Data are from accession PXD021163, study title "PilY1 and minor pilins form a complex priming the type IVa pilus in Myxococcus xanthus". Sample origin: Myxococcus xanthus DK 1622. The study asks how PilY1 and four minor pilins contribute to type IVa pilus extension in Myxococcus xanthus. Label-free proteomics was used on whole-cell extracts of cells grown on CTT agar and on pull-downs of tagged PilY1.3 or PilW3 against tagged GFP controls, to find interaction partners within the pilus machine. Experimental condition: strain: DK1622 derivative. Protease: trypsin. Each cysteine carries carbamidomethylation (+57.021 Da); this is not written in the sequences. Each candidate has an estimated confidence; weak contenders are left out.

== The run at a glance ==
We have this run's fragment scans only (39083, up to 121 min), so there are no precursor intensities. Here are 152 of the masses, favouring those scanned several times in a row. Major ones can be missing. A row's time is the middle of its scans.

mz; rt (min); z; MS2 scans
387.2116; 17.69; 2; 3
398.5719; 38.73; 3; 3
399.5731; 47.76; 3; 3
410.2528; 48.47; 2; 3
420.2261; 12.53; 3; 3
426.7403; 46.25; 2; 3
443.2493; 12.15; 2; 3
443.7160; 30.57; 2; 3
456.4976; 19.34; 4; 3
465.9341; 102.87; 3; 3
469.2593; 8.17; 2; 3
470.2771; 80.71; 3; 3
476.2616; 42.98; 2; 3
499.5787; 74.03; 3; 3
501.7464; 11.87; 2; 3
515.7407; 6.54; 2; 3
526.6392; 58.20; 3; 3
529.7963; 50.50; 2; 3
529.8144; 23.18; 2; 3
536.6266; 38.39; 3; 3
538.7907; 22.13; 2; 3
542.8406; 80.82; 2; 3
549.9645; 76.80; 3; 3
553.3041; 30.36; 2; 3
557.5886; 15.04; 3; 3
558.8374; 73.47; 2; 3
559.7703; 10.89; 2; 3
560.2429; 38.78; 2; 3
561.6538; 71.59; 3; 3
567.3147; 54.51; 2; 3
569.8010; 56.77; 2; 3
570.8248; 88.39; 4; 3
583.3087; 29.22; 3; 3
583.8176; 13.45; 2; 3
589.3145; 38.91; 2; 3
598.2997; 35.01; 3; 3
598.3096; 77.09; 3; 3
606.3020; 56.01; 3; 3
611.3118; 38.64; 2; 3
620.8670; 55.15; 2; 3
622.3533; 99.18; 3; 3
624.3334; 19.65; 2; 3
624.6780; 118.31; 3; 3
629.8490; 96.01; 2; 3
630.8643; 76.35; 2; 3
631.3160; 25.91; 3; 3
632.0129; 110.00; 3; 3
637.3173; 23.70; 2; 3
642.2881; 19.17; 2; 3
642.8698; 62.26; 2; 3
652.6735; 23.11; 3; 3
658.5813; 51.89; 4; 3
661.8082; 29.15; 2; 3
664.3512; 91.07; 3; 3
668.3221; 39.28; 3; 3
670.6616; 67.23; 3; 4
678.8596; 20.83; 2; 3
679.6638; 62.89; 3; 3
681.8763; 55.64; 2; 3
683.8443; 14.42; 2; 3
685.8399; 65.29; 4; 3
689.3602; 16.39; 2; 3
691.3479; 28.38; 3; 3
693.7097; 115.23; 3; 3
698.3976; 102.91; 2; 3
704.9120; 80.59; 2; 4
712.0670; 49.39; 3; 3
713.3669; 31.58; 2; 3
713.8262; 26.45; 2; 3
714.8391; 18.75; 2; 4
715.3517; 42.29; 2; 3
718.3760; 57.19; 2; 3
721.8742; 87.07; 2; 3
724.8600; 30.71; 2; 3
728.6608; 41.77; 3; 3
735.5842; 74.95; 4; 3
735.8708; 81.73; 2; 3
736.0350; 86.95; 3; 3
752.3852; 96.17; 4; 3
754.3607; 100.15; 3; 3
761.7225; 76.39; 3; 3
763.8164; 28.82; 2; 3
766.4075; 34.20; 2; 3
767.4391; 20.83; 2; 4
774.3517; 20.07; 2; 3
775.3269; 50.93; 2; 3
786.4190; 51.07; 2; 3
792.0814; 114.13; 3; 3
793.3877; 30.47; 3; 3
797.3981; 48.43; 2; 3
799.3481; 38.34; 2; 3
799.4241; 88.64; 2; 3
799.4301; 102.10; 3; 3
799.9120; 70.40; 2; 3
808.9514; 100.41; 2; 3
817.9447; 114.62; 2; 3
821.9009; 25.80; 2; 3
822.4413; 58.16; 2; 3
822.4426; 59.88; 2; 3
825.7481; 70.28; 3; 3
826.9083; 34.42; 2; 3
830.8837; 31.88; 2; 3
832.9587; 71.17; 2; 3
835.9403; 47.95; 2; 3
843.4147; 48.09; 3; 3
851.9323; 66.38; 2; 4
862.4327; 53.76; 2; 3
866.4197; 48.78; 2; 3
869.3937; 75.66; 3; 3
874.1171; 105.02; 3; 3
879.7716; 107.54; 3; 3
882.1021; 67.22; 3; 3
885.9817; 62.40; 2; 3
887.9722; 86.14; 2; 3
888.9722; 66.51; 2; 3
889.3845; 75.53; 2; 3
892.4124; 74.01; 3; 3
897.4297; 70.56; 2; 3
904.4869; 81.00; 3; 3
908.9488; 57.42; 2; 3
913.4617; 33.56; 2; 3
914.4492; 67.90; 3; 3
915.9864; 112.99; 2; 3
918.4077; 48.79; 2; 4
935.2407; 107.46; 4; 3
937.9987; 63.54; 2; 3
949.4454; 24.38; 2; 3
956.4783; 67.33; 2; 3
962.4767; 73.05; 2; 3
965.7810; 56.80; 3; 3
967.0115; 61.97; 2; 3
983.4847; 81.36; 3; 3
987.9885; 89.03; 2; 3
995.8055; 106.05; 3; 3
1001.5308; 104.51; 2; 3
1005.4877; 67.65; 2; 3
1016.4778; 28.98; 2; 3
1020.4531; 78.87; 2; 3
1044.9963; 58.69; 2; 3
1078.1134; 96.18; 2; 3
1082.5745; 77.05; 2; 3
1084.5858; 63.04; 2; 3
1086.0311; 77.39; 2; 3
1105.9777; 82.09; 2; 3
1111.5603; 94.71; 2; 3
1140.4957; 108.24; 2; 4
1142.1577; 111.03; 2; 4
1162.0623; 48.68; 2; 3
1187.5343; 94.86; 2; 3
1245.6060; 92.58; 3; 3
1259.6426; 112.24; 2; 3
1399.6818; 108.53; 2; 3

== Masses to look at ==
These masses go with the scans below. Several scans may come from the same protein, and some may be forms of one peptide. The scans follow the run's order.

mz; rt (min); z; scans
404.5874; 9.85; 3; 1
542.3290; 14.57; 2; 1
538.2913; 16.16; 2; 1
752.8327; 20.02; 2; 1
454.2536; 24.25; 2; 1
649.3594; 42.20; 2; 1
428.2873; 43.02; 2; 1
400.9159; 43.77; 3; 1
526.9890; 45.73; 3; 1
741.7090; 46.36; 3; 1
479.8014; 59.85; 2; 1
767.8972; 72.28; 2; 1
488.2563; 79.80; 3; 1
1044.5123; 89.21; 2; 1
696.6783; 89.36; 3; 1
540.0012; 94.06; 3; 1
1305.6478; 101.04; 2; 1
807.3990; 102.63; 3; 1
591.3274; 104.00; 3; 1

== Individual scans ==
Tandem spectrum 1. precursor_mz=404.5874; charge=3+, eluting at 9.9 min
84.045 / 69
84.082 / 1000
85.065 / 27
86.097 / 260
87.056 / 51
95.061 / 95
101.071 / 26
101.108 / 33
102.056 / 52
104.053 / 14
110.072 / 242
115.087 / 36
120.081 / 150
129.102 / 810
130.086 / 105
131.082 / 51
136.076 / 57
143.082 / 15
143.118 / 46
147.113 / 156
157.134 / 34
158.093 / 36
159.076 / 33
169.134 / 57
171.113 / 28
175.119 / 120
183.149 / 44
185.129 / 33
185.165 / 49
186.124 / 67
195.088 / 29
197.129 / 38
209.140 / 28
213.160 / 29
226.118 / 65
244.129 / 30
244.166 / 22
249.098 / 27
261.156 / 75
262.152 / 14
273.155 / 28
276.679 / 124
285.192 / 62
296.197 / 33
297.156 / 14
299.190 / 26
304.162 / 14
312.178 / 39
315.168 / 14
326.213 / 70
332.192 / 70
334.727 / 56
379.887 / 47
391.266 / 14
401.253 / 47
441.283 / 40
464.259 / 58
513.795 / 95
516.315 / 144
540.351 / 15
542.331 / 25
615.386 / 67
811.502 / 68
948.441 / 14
Marked peaks: K-NH3 immonium = 84.08 | y1-H2O = 129.10 | L/I immonium = 86.10 | y1 = 147.11 | y5 = 516.32 | y1-NH3 = 130.09 | y2 = 261.16 | y3 = 332.19 | y8 = 811.50 | y6 = 615.39 | N immonium = 87.06 | y2++ = 131.08 | b4 = 401.25 | a1 = 101.11 | internal PVV = 296.20 | y2-NH3 = 244.13 | b3 = 273.16 | b6++ = 299.19 | y11++ = 542.33 | y3-NH3 = 315.17
Candidates: {"KSGKPVVLAANK": "99%"}
Protein: GTPase Der (der, Q1D5X5)

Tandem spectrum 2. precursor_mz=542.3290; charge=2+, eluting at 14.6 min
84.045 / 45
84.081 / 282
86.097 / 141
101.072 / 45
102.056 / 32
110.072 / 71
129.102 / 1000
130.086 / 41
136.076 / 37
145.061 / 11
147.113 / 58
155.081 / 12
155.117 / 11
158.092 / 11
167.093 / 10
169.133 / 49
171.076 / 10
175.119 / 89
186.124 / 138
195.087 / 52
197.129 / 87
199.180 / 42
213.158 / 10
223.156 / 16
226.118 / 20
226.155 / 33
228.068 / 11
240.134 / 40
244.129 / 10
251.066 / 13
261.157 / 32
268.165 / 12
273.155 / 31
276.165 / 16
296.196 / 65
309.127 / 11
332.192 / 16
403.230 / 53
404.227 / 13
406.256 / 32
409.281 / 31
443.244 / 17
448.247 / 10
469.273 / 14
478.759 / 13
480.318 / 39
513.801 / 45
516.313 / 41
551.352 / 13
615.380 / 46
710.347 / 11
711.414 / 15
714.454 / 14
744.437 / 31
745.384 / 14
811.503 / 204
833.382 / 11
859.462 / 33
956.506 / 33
Relative to scan 1, this peptide measures about 128.10 Da lighter. Recurring here: that scan's y1, y2, y3, y5, y6 and y8. Moved by the same mass: that scan's b3 to 145.06 (b2 here), b4 to 273.16 (b3 here).
Marked peaks: y1-H2O = 129.10 | K-NH3 immonium = 84.08 | y8 = 811.50 | L/I immonium = 86.10 | internal PVV = 296.20 | y1 = 147.11 | y4 = 403.23 | y6 = 615.38 | y1-NH3 = 130.09 | y5 = 516.31 | internal PVVLA = 480.32 | y8++ = 406.26 | y2 = 261.16 | internal PVVL = 409.28 | b3 = 273.16 | b6-NH3++ = 276.17 | y3 = 332.19 | b5 = 469.27 | y7 = 714.45 | internal PVVLAA = 551.35 | b2 = 145.06 | y2-NH3 = 244.13
Candidates: {"SGKPVVLAANK": "99%"}
Protein: GTPase Der (der, Q1D5X5)

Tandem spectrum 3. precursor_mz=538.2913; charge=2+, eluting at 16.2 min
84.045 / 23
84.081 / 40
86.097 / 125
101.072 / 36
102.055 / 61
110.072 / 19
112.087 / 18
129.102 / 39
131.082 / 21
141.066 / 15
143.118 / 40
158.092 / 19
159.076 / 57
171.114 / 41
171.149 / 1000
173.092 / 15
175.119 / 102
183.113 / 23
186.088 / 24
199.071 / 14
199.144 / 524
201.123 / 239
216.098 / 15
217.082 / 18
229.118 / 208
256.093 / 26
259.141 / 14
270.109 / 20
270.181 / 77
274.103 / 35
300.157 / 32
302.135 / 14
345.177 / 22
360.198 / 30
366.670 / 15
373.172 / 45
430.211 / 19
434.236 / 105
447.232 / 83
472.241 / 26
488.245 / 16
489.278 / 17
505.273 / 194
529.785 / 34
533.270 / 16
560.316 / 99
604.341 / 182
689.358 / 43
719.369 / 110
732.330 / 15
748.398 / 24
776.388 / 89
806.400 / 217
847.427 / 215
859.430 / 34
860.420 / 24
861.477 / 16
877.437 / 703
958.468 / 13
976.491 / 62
Marked peaks: a2 = 171.15 | y9 = 877.44 | b2 = 199.14 | y8 = 806.40 | y5 = 505.27 | y6 = 604.34 | y7 = 719.37 | y4 = 434.24 | y1 = 175.12 | b3 = 270.18 | internal AS = 159.08 | internal VASD = 373.17 | internal VA = 171.11 | internal VA-CO = 143.12 | internal ASD = 274.10 | y9-H2O = 859.43 | b5 = 472.24 | internal ASD-H2O = 256.09 | internal AS-CO = 131.08 | y1-NH3 = 158.09 | R-NH3 immonium = 112.09 | y5-NH3 = 488.25 | internal AS-H2O = 141.07 | internal SDV = 302.14 | y2-NH3 = 259.14
Candidates: {"VVASDVAGTTR": "99%"}
Protein: GTPase Der (der, Q1D5X5)
Looks chimeric with: QSLSTAGGTVR/2 at m/z 538.79, with b2 = 216.10 | y5 = 489.28 | y6 = 560.32 | y8 = 748.40 | y9 = 861.48

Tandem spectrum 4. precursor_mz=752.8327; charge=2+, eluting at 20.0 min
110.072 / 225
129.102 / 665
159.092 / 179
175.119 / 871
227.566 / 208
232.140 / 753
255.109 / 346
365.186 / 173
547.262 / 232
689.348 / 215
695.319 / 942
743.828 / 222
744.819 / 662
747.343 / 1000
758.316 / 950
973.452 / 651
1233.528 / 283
Marked peaks: y6 = 747.34 | b6 = 758.32 | y11++ = 695.32 | y1 = 175.12 | y2 = 232.14 | b2-NH3 = 255.11 | y10 = 1233.53 | y4 = 547.26 | H immonium = 110.07 | precursor-H2O++ = 743.83 | W immonium = 159.09
Candidates: {"DRHYADAEWEGR": "99%"}
Protein: GTPase Der (der, Q1D5X5)

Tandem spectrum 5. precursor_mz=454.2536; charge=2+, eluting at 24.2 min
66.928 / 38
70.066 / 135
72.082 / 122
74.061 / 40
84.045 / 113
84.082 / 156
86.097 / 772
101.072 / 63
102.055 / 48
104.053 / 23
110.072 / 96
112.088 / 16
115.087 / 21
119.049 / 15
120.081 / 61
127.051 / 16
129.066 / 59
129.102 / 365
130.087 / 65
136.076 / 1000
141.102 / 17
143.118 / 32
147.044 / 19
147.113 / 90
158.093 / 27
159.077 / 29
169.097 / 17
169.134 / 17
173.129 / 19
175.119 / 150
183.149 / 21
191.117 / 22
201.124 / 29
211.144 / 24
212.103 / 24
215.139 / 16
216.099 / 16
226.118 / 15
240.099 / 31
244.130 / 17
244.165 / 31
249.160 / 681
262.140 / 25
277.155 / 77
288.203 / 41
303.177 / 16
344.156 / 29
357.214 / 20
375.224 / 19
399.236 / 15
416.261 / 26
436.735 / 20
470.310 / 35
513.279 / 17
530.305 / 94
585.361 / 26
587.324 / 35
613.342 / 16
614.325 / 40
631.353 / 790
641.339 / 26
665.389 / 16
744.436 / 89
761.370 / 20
Marked peaks: Y immonium = 136.08 | y5 = 631.35 | L/I immonium = 86.10 | a2 = 249.16 | y1 = 175.12 | Q-NH3 immonium = 84.05 | y4 = 530.31 | y6 = 744.44 | b2 = 277.16 | Q immonium = 101.07 | y2 = 288.20 | y5-NH3 = 614.33 | T immonium = 74.06 | internal TNQ = 344.16 | y1-NH3 = 158.09 | y3 = 416.26 | y4-NH3 = 513.28 | internal IT = 215.14 | internal TN = 216.10 | R-NH3 immonium = 112.09 | y5-H2O = 613.34 | y3-NH3 = 399.24
Candidates: {"YITNQLR": "99%"}
Protein: GTPase Der (der, Q1D5X5)

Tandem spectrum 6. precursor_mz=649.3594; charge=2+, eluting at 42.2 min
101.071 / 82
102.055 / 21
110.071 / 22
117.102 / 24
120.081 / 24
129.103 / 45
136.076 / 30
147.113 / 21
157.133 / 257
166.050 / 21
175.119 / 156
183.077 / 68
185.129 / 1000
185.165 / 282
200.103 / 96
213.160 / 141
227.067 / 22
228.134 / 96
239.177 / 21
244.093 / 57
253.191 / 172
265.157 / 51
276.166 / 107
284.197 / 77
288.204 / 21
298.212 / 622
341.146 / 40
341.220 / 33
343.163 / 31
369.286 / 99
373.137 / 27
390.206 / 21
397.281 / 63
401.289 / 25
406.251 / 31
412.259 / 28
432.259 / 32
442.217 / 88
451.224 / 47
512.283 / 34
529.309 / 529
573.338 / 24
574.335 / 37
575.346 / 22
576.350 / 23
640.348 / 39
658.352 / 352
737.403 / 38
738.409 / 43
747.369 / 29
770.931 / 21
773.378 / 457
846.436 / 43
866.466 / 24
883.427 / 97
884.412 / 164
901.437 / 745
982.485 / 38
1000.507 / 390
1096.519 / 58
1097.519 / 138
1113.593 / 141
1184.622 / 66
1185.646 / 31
Marked peaks: b2 = 185.13 | y8 = 901.44 | b3 = 298.21 | y5 = 529.31 | y7 = 773.38 | y9 = 1000.51 | y6 = 658.35 | internal LV-CO = 185.17 | a2 = 157.13 | y8-NH3 = 884.41 | y1 = 175.12 | internal LV = 213.16 | y10 = 1113.59 | y2 = 276.17 | a4 = 369.29 | y8-H2O = 883.43 | internal VQ = 228.13 | y8-H2O++ = 442.22 | Q immonium = 101.07 | internal ALV = 284.20 | y11 = 1184.62 | b4 = 397.28 | internal QD = 244.09 | y8++ = 451.22 | precursor-H2O++ = 640.35 | y5-NH3 = 512.28 | internal LVQ = 341.22 | y4 = 432.26 | internal VQD = 343.16 | internal ALVQ = 412.26 | internal QDE = 373.14 | b8 = 866.47 | E immonium = 102.06
Candidates: {"IALVQDEPGVTR": "99%"}
Protein: GTPase Der (der, Q1D5X5)

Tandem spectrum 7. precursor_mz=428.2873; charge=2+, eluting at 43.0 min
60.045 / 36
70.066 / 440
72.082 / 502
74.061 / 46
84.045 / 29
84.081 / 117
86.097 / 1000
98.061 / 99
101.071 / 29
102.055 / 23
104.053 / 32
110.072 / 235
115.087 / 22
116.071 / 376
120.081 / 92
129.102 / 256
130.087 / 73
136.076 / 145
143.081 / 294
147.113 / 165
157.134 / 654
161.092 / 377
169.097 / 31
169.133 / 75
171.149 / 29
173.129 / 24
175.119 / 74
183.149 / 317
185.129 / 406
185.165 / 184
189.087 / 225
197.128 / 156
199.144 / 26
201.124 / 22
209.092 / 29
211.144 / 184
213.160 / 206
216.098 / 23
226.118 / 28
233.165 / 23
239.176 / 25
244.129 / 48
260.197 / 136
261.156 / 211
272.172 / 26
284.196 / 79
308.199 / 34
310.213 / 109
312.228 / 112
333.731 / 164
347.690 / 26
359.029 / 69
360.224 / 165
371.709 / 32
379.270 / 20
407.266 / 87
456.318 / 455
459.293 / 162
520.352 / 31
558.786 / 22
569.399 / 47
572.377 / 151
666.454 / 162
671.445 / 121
Marked peaks: L/I immonium = 86.10 | a2 = 157.13 | V immonium = 72.08 | b2 = 185.13 | y1-H2O = 129.10 | y2 = 261.16 | y3 = 360.22 | y1 = 147.11 | y4 = 459.29 | y5 = 572.38 | y6 = 671.45 | K-NH3 immonium = 84.08 | internal VIV = 312.23 | b3 = 284.20 | y1-NH3 = 130.09 | y2-NH3 = 244.13 | b4-H2O = 379.27
Candidates: {"ALVIVVNK": "99%"}
Protein: GTPase Der (der, Q1D5X5)

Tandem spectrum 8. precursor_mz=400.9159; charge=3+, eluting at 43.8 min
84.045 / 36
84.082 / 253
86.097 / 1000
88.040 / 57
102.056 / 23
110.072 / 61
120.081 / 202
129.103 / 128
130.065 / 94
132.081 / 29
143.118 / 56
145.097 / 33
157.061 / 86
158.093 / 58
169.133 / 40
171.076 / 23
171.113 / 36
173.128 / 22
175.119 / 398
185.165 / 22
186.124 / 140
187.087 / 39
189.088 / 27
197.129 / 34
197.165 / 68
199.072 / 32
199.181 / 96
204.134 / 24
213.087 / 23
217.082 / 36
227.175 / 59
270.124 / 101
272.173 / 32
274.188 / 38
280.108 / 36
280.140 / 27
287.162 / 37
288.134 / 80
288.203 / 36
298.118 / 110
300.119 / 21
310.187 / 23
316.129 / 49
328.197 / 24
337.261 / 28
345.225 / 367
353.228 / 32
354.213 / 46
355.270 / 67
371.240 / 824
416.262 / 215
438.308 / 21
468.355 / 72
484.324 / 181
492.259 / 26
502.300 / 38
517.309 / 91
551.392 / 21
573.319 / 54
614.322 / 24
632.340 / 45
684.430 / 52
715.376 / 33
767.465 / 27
Marked peaks: L/I immonium = 86.10 | y1 = 175.12 | y3 = 345.23 | K-NH3 immonium = 84.08 | y4 = 416.26 | internal LL-CO = 199.18 | y5 = 517.31 | b4 = 468.36 | b3 = 355.27 | internal LL = 227.18 | y1-NH3 = 158.09 | D immonium = 88.04 | internal GI-CO = 143.12 | b6 = 684.43 | y6 = 632.34 | b3-H2O++ = 169.13 | internal GI = 171.11 | y2 = 288.20 | internal TD = 217.08 | y7-H2O = 715.38 | internal TD-H2O = 199.07 | b3-H2O = 337.26 | internal TD-CO = 189.09 | b7-H2O = 767.47 | y3-NH3 = 328.20 | y6-H2O = 614.32 | b5-H2O = 551.39
Candidates: {"KLLLTDTAGIR": "99%"}
Protein: GTPase Der (der, Q1D5X5)

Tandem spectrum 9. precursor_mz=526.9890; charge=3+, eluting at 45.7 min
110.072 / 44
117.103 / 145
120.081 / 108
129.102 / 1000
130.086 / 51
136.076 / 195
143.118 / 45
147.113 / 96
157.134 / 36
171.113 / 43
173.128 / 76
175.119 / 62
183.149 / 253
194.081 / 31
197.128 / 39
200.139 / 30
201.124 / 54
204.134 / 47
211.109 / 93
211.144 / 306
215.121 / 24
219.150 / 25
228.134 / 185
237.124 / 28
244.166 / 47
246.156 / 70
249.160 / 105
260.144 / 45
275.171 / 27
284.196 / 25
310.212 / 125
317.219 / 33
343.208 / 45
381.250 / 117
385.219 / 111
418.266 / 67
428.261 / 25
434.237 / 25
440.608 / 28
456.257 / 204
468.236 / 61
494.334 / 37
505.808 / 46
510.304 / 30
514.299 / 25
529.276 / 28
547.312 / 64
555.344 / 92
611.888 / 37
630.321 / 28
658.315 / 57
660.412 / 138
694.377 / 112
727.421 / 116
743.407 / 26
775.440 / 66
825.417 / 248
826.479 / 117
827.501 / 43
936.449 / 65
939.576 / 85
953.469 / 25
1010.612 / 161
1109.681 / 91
Marked peaks: y1-H2O = 129.10 | y10 = 1010.61 | y13++ = 660.41 | internal PLVA = 381.25 | y7 = 727.42 | y1 = 147.11 | y11++ = 555.34 | y11 = 1109.68 | y9 = 939.58 | y1-NH3 = 130.09 | y2 = 204.13 | y10++ = 505.81 | b2 = 260.14 | y12++ = 611.89 | internal PLVAI = 494.33 | y13+++ = 440.61 | y5 = 514.30 | internal LVA = 284.20
Candidates: {"MKPLVAIVGRPNVGK": "99%"}
Protein: GTPase Der (der, Q1D5X5)
Looks chimeric with: VPLLTPADAR/2 at m/z 526.81, with y1 = 175.12 | b2 = 197.13 | y2 = 246.16 | b3 = 310.21 | y5 = 529.28 | y6 = 630.32 | y7 = 743.41

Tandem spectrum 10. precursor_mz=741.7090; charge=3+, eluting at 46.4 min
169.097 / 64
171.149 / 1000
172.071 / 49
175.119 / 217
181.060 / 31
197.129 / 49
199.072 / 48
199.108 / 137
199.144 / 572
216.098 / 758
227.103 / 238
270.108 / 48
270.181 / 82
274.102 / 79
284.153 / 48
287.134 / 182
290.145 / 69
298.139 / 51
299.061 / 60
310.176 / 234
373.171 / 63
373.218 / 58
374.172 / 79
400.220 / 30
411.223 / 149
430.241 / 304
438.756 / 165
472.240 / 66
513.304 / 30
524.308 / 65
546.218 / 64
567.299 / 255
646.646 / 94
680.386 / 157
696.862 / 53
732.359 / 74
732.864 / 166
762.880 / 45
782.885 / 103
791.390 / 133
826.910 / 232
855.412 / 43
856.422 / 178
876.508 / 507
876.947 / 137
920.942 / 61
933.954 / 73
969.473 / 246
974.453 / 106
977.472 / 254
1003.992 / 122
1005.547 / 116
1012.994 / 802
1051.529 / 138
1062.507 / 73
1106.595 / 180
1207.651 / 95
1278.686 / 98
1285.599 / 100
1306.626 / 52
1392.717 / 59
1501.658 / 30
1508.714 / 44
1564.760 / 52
Compared with scan 3, this peptide measures about 1147.54 Da heavier. Shared peaks include scan 3's b2, b3 and b5.
Marked peaks: a2 = 171.15 | y19++ = 1012.99 | b2 = 199.14 | y18++ = 977.47 | y2 = 310.18 | y15++ = 826.91 | y3 = 411.22 | y9 = 1051.53 | y14++ = 791.39 | y19-H2O++ = 1003.99 | b3 = 270.18 | internal ASD = 274.10 | y17++ = 933.95 | b5 = 472.24 | y4 = 524.31 | internal VASD = 373.17 | y14-NH3 = 1564.76 | internal PV = 197.13 | y13++ = 762.88 | y7 = 855.41
Candidates: {"VVASDVAGTTRDPVDSELTYK": "99%"}
Protein: GTPase Der (der, Q1D5X5)

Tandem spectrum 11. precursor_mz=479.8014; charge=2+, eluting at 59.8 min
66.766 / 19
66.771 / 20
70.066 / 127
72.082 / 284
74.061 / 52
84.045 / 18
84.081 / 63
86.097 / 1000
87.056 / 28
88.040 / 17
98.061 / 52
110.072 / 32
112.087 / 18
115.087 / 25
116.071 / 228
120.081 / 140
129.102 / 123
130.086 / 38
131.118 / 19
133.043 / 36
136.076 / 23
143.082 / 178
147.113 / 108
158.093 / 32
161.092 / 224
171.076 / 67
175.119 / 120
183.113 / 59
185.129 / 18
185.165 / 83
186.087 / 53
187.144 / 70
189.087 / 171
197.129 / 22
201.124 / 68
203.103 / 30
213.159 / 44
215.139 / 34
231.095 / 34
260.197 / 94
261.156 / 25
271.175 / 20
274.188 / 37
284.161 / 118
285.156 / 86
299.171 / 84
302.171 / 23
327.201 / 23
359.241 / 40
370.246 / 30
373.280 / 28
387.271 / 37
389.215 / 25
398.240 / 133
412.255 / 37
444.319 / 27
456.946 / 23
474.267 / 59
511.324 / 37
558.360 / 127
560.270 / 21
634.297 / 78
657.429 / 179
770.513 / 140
Marked peaks: L/I immonium = 86.10 | V immonium = 72.08 | a2 = 161.09 | y6 = 657.43 | b2 = 189.09 | y7 = 770.51 | internal LVNA = 398.24 | y5 = 558.36 | y1-H2O = 129.10 | b3-H2O = 284.16 | y1 = 147.11 | y2 = 260.20 | internal VNA = 285.16 | internal NAI = 299.17 | internal LV-CO = 185.17 | internal TL-CO = 187.14 | b2-H2O = 171.08 | K-NH3 immonium = 84.08 | internal NA = 186.09 | T immonium = 74.06 | internal LV = 213.16 | y1-NH3 = 130.09 | internal NAIL = 412.26 | internal TL = 215.14 | internal NA-CO = 158.09 | N immonium = 87.06 | y3 = 373.28 | y4 = 444.32 | b3 = 302.17 | internal LVN = 327.20 | internal TL-H2O = 197.13 | internal AI = 185.13
Candidates: {"STLVNAILK": "99%"}
Protein: GTPase Der (der, Q1D5X5)

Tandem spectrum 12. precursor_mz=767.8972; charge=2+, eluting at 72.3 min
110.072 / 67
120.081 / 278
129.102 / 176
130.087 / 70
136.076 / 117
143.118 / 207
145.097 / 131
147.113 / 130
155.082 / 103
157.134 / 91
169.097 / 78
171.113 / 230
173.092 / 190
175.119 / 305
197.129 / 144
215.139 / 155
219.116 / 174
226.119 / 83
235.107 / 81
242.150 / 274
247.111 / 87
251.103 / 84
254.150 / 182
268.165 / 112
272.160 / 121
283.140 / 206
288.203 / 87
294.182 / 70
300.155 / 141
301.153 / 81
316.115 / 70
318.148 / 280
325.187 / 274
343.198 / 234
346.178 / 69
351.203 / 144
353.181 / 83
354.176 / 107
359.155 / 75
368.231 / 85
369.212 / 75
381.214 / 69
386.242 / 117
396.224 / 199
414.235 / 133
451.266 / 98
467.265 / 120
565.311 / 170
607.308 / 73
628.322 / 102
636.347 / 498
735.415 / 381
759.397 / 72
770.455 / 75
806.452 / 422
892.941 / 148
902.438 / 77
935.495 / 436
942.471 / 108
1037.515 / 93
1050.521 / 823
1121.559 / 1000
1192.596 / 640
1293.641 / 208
Marked peaks: y10 = 1121.56 | y9 = 1050.52 | y11 = 1192.60 | y5 = 636.35 | y8 = 935.50 | y7 = 806.45 | y6 = 735.42 | y1 = 175.12 | b3 = 242.15 | b4-H2O = 325.19 | b4 = 343.20 | internal GL = 171.11 | y12 = 1293.64 | internal GL-CO = 143.12 | b5-H2O = 396.22 | internal TA = 173.09 | internal GLT-H2O = 254.15 | y4 = 565.31 | internal LT = 215.14 | internal LT-H2O = 197.13 | internal EAV = 300.16 | b5 = 414.24 | internal TA-CO = 145.10 | internal GLT = 272.16 | b6-H2O = 467.27 | a5 = 386.24 | Y immonium = 136.08 | internal TA-H2O = 155.08 | y3 = 451.27 | y2 = 288.20 | internal TAAD = 359.16 | internal ADE = 316.12
Candidates: {"AGLTAADEAVANYLR": "99%"}
Protein: GTPase Der (der, Q1D5X5)

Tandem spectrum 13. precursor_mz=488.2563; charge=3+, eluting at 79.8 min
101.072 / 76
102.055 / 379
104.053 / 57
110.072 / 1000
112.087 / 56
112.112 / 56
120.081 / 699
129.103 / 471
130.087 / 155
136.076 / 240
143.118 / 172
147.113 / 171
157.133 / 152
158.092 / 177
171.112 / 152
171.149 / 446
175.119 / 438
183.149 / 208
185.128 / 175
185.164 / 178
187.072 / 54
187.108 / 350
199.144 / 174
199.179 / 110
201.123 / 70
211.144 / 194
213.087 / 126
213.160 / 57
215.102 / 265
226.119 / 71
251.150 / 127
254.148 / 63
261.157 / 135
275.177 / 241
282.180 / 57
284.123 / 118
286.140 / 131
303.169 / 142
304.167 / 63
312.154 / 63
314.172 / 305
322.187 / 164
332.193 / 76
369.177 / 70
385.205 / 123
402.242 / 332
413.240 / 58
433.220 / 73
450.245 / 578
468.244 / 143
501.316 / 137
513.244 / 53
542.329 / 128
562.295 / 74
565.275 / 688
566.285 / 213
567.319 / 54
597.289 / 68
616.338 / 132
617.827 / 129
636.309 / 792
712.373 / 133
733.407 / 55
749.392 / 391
Marked peaks: y5 = 636.31 | F immonium = 120.08 | y4 = 565.28 | y3 = 450.25 | a2 = 171.15 | y1 = 175.12 | y6 = 749.39 | E immonium = 102.06 | internal VD-CO = 187.11 | b3 = 314.17 | internal VD = 215.10 | y1-NH3 = 158.09 | internal LA = 185.13 | b2 = 199.14 | internal VA-CO = 143.12 | y2 = 322.19 | internal LA-CO = 157.13 | internal VA = 171.11 | internal DVA = 286.14 | internal VDVA = 385.21 | Q immonium = 101.07 | y3-NH3 = 433.22 | b4 = 413.24 | R-NH3 immonium = 112.09 | internal AD = 187.07 | b6-H2O = 567.32
Candidates: {"VVDVATELADQFR": "99%"}
Protein: GTPase Der (der, Q1D5X5)

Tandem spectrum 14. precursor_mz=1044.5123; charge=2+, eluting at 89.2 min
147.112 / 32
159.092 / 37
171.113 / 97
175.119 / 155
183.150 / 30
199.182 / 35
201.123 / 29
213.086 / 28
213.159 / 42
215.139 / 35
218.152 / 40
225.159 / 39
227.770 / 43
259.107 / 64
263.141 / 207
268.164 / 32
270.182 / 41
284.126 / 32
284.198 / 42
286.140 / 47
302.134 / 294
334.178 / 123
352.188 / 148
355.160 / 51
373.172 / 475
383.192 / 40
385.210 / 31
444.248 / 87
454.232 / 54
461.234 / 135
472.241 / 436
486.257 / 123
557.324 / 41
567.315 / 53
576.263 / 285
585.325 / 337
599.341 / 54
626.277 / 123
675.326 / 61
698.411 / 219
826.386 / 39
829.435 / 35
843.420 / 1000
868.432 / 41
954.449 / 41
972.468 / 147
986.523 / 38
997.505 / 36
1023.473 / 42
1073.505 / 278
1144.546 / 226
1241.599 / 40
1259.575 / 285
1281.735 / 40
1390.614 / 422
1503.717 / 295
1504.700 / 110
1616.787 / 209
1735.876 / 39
Marked peaks: y8 = 843.42 | b4 = 373.17 | b5 = 472.24 | y13 = 1390.61 | b6 = 585.33 | y14 = 1503.72 | b3 = 302.13 | y5 = 576.26 | y12 = 1259.58 | y10 = 1073.51 | y11 = 1144.55 | b7 = 698.41 | y15 = 1616.79 | y9 = 972.47 | y4 = 461.23 | internal PAVDQD = 626.28 | internal VA = 171.11 | a5 = 444.25 | y6 = 675.33 | b5-H2O = 454.23 | b6-H2O = 567.32 | b4-H2O = 355.16 | internal DVA = 286.14 | internal AVL = 284.20 | internal VL = 213.16 | y9-H2O = 954.45 | internal VAV = 270.18 | internal PAVD = 383.19 | y2 = 218.15 | y8-NH3 = 826.39 | b10-H2O = 997.51 | b8 = 829.44 | internal PAV = 268.16 | y1 = 147.11 | b3-H2O = 284.13 | internal DVAV = 385.21 | y2-NH3 = 201.12
Candidates: {"SDVAVLLMDATEPAVDQDAK": "99%"}
Protein: GTPase Der (der, Q1D5X5)

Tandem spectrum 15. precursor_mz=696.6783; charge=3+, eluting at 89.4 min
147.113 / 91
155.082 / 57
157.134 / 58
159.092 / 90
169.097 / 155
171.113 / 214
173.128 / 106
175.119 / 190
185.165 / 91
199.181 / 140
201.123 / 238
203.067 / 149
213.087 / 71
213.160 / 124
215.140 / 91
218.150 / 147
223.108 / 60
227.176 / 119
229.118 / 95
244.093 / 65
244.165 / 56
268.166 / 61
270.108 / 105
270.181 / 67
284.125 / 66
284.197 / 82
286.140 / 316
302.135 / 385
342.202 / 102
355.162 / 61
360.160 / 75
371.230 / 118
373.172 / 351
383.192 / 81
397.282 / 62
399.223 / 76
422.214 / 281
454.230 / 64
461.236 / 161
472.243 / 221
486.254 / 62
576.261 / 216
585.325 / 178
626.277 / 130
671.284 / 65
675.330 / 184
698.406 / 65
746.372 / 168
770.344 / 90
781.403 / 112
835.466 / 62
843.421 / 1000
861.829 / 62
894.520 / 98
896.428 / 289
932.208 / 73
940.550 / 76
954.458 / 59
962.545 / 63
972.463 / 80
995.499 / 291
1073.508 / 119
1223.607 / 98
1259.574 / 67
The same neutral mass as scan 14, in a different charge state and at about the same time. Recurring here: that scan's y2, y4, y5, y6, y8, y9, y10 and y12.
Marked peaks: y8 = 843.42 | b3 = 302.14 | b4 = 373.17 | internal DVA = 286.14 | y8++ = 422.21 | y2-NH3 = 201.12 | b5 = 472.24 | y5 = 576.26 | internal VA = 171.11 | y6 = 675.33 | b6 = 585.33 | y7 = 746.37 | y4 = 461.24 | internal PA = 169.10 | b2 = 203.07 | y2 = 218.15 | internal LL-CO = 199.18 | internal PAVDQD = 626.28 | internal VL = 213.16 | internal LL = 227.18 | y10 = 1073.51 | y1 = 147.11 | internal VL-CO = 185.17 | internal AVL = 284.20 | internal PAVD = 383.19 | y9 = 972.46 | internal LMD = 360.16 | y12 = 1259.57 | internal VAV = 270.18 | b3-H2O = 284.13 | internal DQ = 244.09 | b7 = 698.41 | b5-H2O = 454.23 | internal AVLL = 397.28 | b4-H2O = 355.16 | internal PAV = 268.17 | y9-H2O = 954.46
Candidates: {"SDVAVLLMDATEPAVDQDAK": "99%"}
Protein: GTPase Der (der, Q1D5X5)

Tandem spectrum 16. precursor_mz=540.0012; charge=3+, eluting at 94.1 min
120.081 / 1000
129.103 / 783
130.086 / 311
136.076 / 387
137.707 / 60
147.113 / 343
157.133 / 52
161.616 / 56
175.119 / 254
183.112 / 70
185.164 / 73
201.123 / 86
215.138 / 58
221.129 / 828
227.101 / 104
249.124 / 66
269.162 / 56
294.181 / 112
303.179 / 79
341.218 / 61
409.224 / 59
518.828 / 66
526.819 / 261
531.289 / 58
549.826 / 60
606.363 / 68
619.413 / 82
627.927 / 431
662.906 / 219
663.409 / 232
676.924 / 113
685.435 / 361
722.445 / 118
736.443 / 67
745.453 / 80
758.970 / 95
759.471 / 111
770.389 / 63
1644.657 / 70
Marked peaks: F immonium = 120.08 | a2 = 221.13 | y1-H2O = 129.10 | y10++ = 627.93 | y11++ = 685.44 | y1 = 147.11 | y1-NH3 = 130.09 | b11++ 13C = 663.41 | b11++ = 662.91 | y11-NH3++ = 676.92 | y2 = 294.18 | y12++ 13C = 759.47 | y12++ = 758.97 | y10-NH3++ = 619.41 | b10++ = 606.36 | b12++ = 736.44 | b2 = 249.12 | b9++ = 549.83
Candidates: {"TFDLRVPIRLIFK": "99%"}
Protein: GTPase Der (der, Q1D5X5)

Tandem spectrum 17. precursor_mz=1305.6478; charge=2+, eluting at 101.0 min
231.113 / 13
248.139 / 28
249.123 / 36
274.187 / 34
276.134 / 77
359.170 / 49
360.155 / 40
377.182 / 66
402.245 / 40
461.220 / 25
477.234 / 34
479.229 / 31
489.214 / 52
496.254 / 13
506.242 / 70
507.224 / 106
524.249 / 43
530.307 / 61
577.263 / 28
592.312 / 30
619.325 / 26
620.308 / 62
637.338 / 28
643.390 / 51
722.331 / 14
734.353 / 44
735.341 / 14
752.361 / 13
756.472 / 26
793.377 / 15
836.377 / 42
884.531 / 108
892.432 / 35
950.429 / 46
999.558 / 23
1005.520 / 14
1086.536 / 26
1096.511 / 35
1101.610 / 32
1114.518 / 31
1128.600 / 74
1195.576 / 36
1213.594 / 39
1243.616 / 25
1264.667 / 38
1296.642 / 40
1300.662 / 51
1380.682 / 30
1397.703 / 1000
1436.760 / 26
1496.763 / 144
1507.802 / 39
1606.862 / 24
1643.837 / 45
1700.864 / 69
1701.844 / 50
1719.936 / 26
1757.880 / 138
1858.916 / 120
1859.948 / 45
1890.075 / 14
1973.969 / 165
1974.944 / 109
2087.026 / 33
Marked peaks: y12 = 1397.70 | y18 = 1973.97 | y13 = 1496.76 | y16 = 1757.88 | y17 = 1858.92 | y7 = 884.53 | b4-NH3 = 507.22 | b2 = 276.13 | y9 = 1128.60 | b4-H2O = 506.24 | y15 = 1700.86 | b3 = 377.18 | b5-NH3 = 620.31 | y4 = 530.31 | y11 = 1300.66 | y5 = 643.39 | b3-H2O = 359.17 | b9-NH3 = 950.43 | y14 = 1643.84 | b6-H2O = 734.35 | b4 = 524.25 | b7-NH3 = 836.38 | b3-NH3 = 360.16 | precursor-H2O++ = 1296.64 | y3 = 402.25 | b11 = 1213.59 | internal FT = 249.12 | b11-H2O = 1195.58 | b8-H2O = 892.43 | b10-H2O = 1096.51 | internal TFID = 477.23 | y2 = 274.19 | y19 = 2087.03 | b10 = 1114.52 | y12-NH3 = 1380.68 | a2 = 248.14 | b5 = 637.34 | y6 = 756.47 | b5-H2O = 619.33 | y10 = 1243.62 | y8 = 999.56 | b6-NH3 = 735.34 | a4 = 496.25 | internal FT-H2O = 231.11 | b6 = 752.36
Candidates: {"QFTFIDTGGFVPGDEDQLLQQVR": "99%"}
Protein: GTPase Der (der, Q1D5X5)
Looks chimeric with: KYDTDVAVIVATAYPTVDTAVASLK/2 at m/z 1306.21, with b6 = 722.33 | b7 = 793.38 | b9 = 1005.52 | y11 = 1101.61 | y14 = 1436.76 | y15 = 1507.80 | y16 = 1606.86

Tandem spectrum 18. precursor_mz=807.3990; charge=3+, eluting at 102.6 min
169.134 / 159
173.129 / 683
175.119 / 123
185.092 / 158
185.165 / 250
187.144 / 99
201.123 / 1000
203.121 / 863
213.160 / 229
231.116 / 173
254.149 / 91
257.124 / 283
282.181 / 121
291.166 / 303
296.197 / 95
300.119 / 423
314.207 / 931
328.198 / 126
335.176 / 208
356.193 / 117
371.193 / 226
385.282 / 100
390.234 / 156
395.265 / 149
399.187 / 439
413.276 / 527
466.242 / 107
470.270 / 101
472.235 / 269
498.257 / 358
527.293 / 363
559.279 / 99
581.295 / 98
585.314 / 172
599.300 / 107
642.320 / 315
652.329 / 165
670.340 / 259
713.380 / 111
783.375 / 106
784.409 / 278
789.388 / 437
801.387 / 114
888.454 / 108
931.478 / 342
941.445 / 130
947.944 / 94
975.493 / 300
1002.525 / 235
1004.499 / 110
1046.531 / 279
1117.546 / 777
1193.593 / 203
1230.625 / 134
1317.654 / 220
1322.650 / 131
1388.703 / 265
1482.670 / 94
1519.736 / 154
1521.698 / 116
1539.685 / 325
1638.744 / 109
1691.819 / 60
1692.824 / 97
Marked peaks: none
Candidates: no confident match

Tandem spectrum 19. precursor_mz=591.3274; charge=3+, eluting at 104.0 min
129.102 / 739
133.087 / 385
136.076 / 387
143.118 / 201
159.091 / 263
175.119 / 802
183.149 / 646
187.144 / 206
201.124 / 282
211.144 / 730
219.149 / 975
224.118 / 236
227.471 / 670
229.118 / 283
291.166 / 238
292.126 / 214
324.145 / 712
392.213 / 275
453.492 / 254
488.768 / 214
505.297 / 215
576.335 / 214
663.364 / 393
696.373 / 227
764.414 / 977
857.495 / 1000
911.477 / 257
Marked peaks: y8 = 764.41 | a2 = 219.15 | y1-H2O = 129.10 | y7 = 663.36 | Y immonium = 136.08 | y4 = 392.21 | y9 = 911.48 | y3 = 291.17 | y5 = 505.30 | internal GYA = 292.13 | y6 = 576.34
Candidates: {"FVGYAPILFTSALTGSK": "90%"}
Protein: GTPase Der (der, Q1D5X5)

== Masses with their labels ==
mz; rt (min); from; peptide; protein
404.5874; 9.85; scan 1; KSGKPVVLAANK; der
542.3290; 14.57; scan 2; SGKPVVLAANK; der
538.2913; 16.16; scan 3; VVASDVAGTTR; der
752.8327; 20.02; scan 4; DRHYADAEWEGR; der
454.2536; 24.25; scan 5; YITNQLR; der
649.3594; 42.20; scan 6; IALVQDEPGVTR; der
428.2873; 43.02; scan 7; ALVIVVNK; der
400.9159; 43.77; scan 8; KLLLTDTAGIR; der
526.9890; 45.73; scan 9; MKPLVAIVGRPNVGK; der
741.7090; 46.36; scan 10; VVASDVAGTTRDPVDSELTYK; der
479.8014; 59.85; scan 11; STLVNAILK; der
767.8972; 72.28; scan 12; AGLTAADEAVANYLR; der
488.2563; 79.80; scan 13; VVDVATELADQFR; der
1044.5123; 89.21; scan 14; SDVAVLLMDATEPAVDQDAK; der
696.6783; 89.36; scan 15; SDVAVLLMDATEPAVDQDAK; der
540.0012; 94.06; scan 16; TFDLRVPIRLIFK; der
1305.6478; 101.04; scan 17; QFTFIDTGGFVPGDEDQLLQQVR; der
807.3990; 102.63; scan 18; not assigned; -
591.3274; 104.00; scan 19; FVGYAPILFTSALTGSK; der

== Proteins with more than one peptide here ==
- Scans 1, 2, 3, 4, 5, 6, 7, 8, 9, 10, 11, 12, 13, 14, 15, 16, 17 and 19: 17 peptides of GTPase Der (der, Q1D5X5). These scans cover residues 1-15, 27-73, 94-120, 196-204, 208-228, 231-241, 265-284, 295-302, 326-342, 346-358, 419-425 and 427-439 of its 459 residues.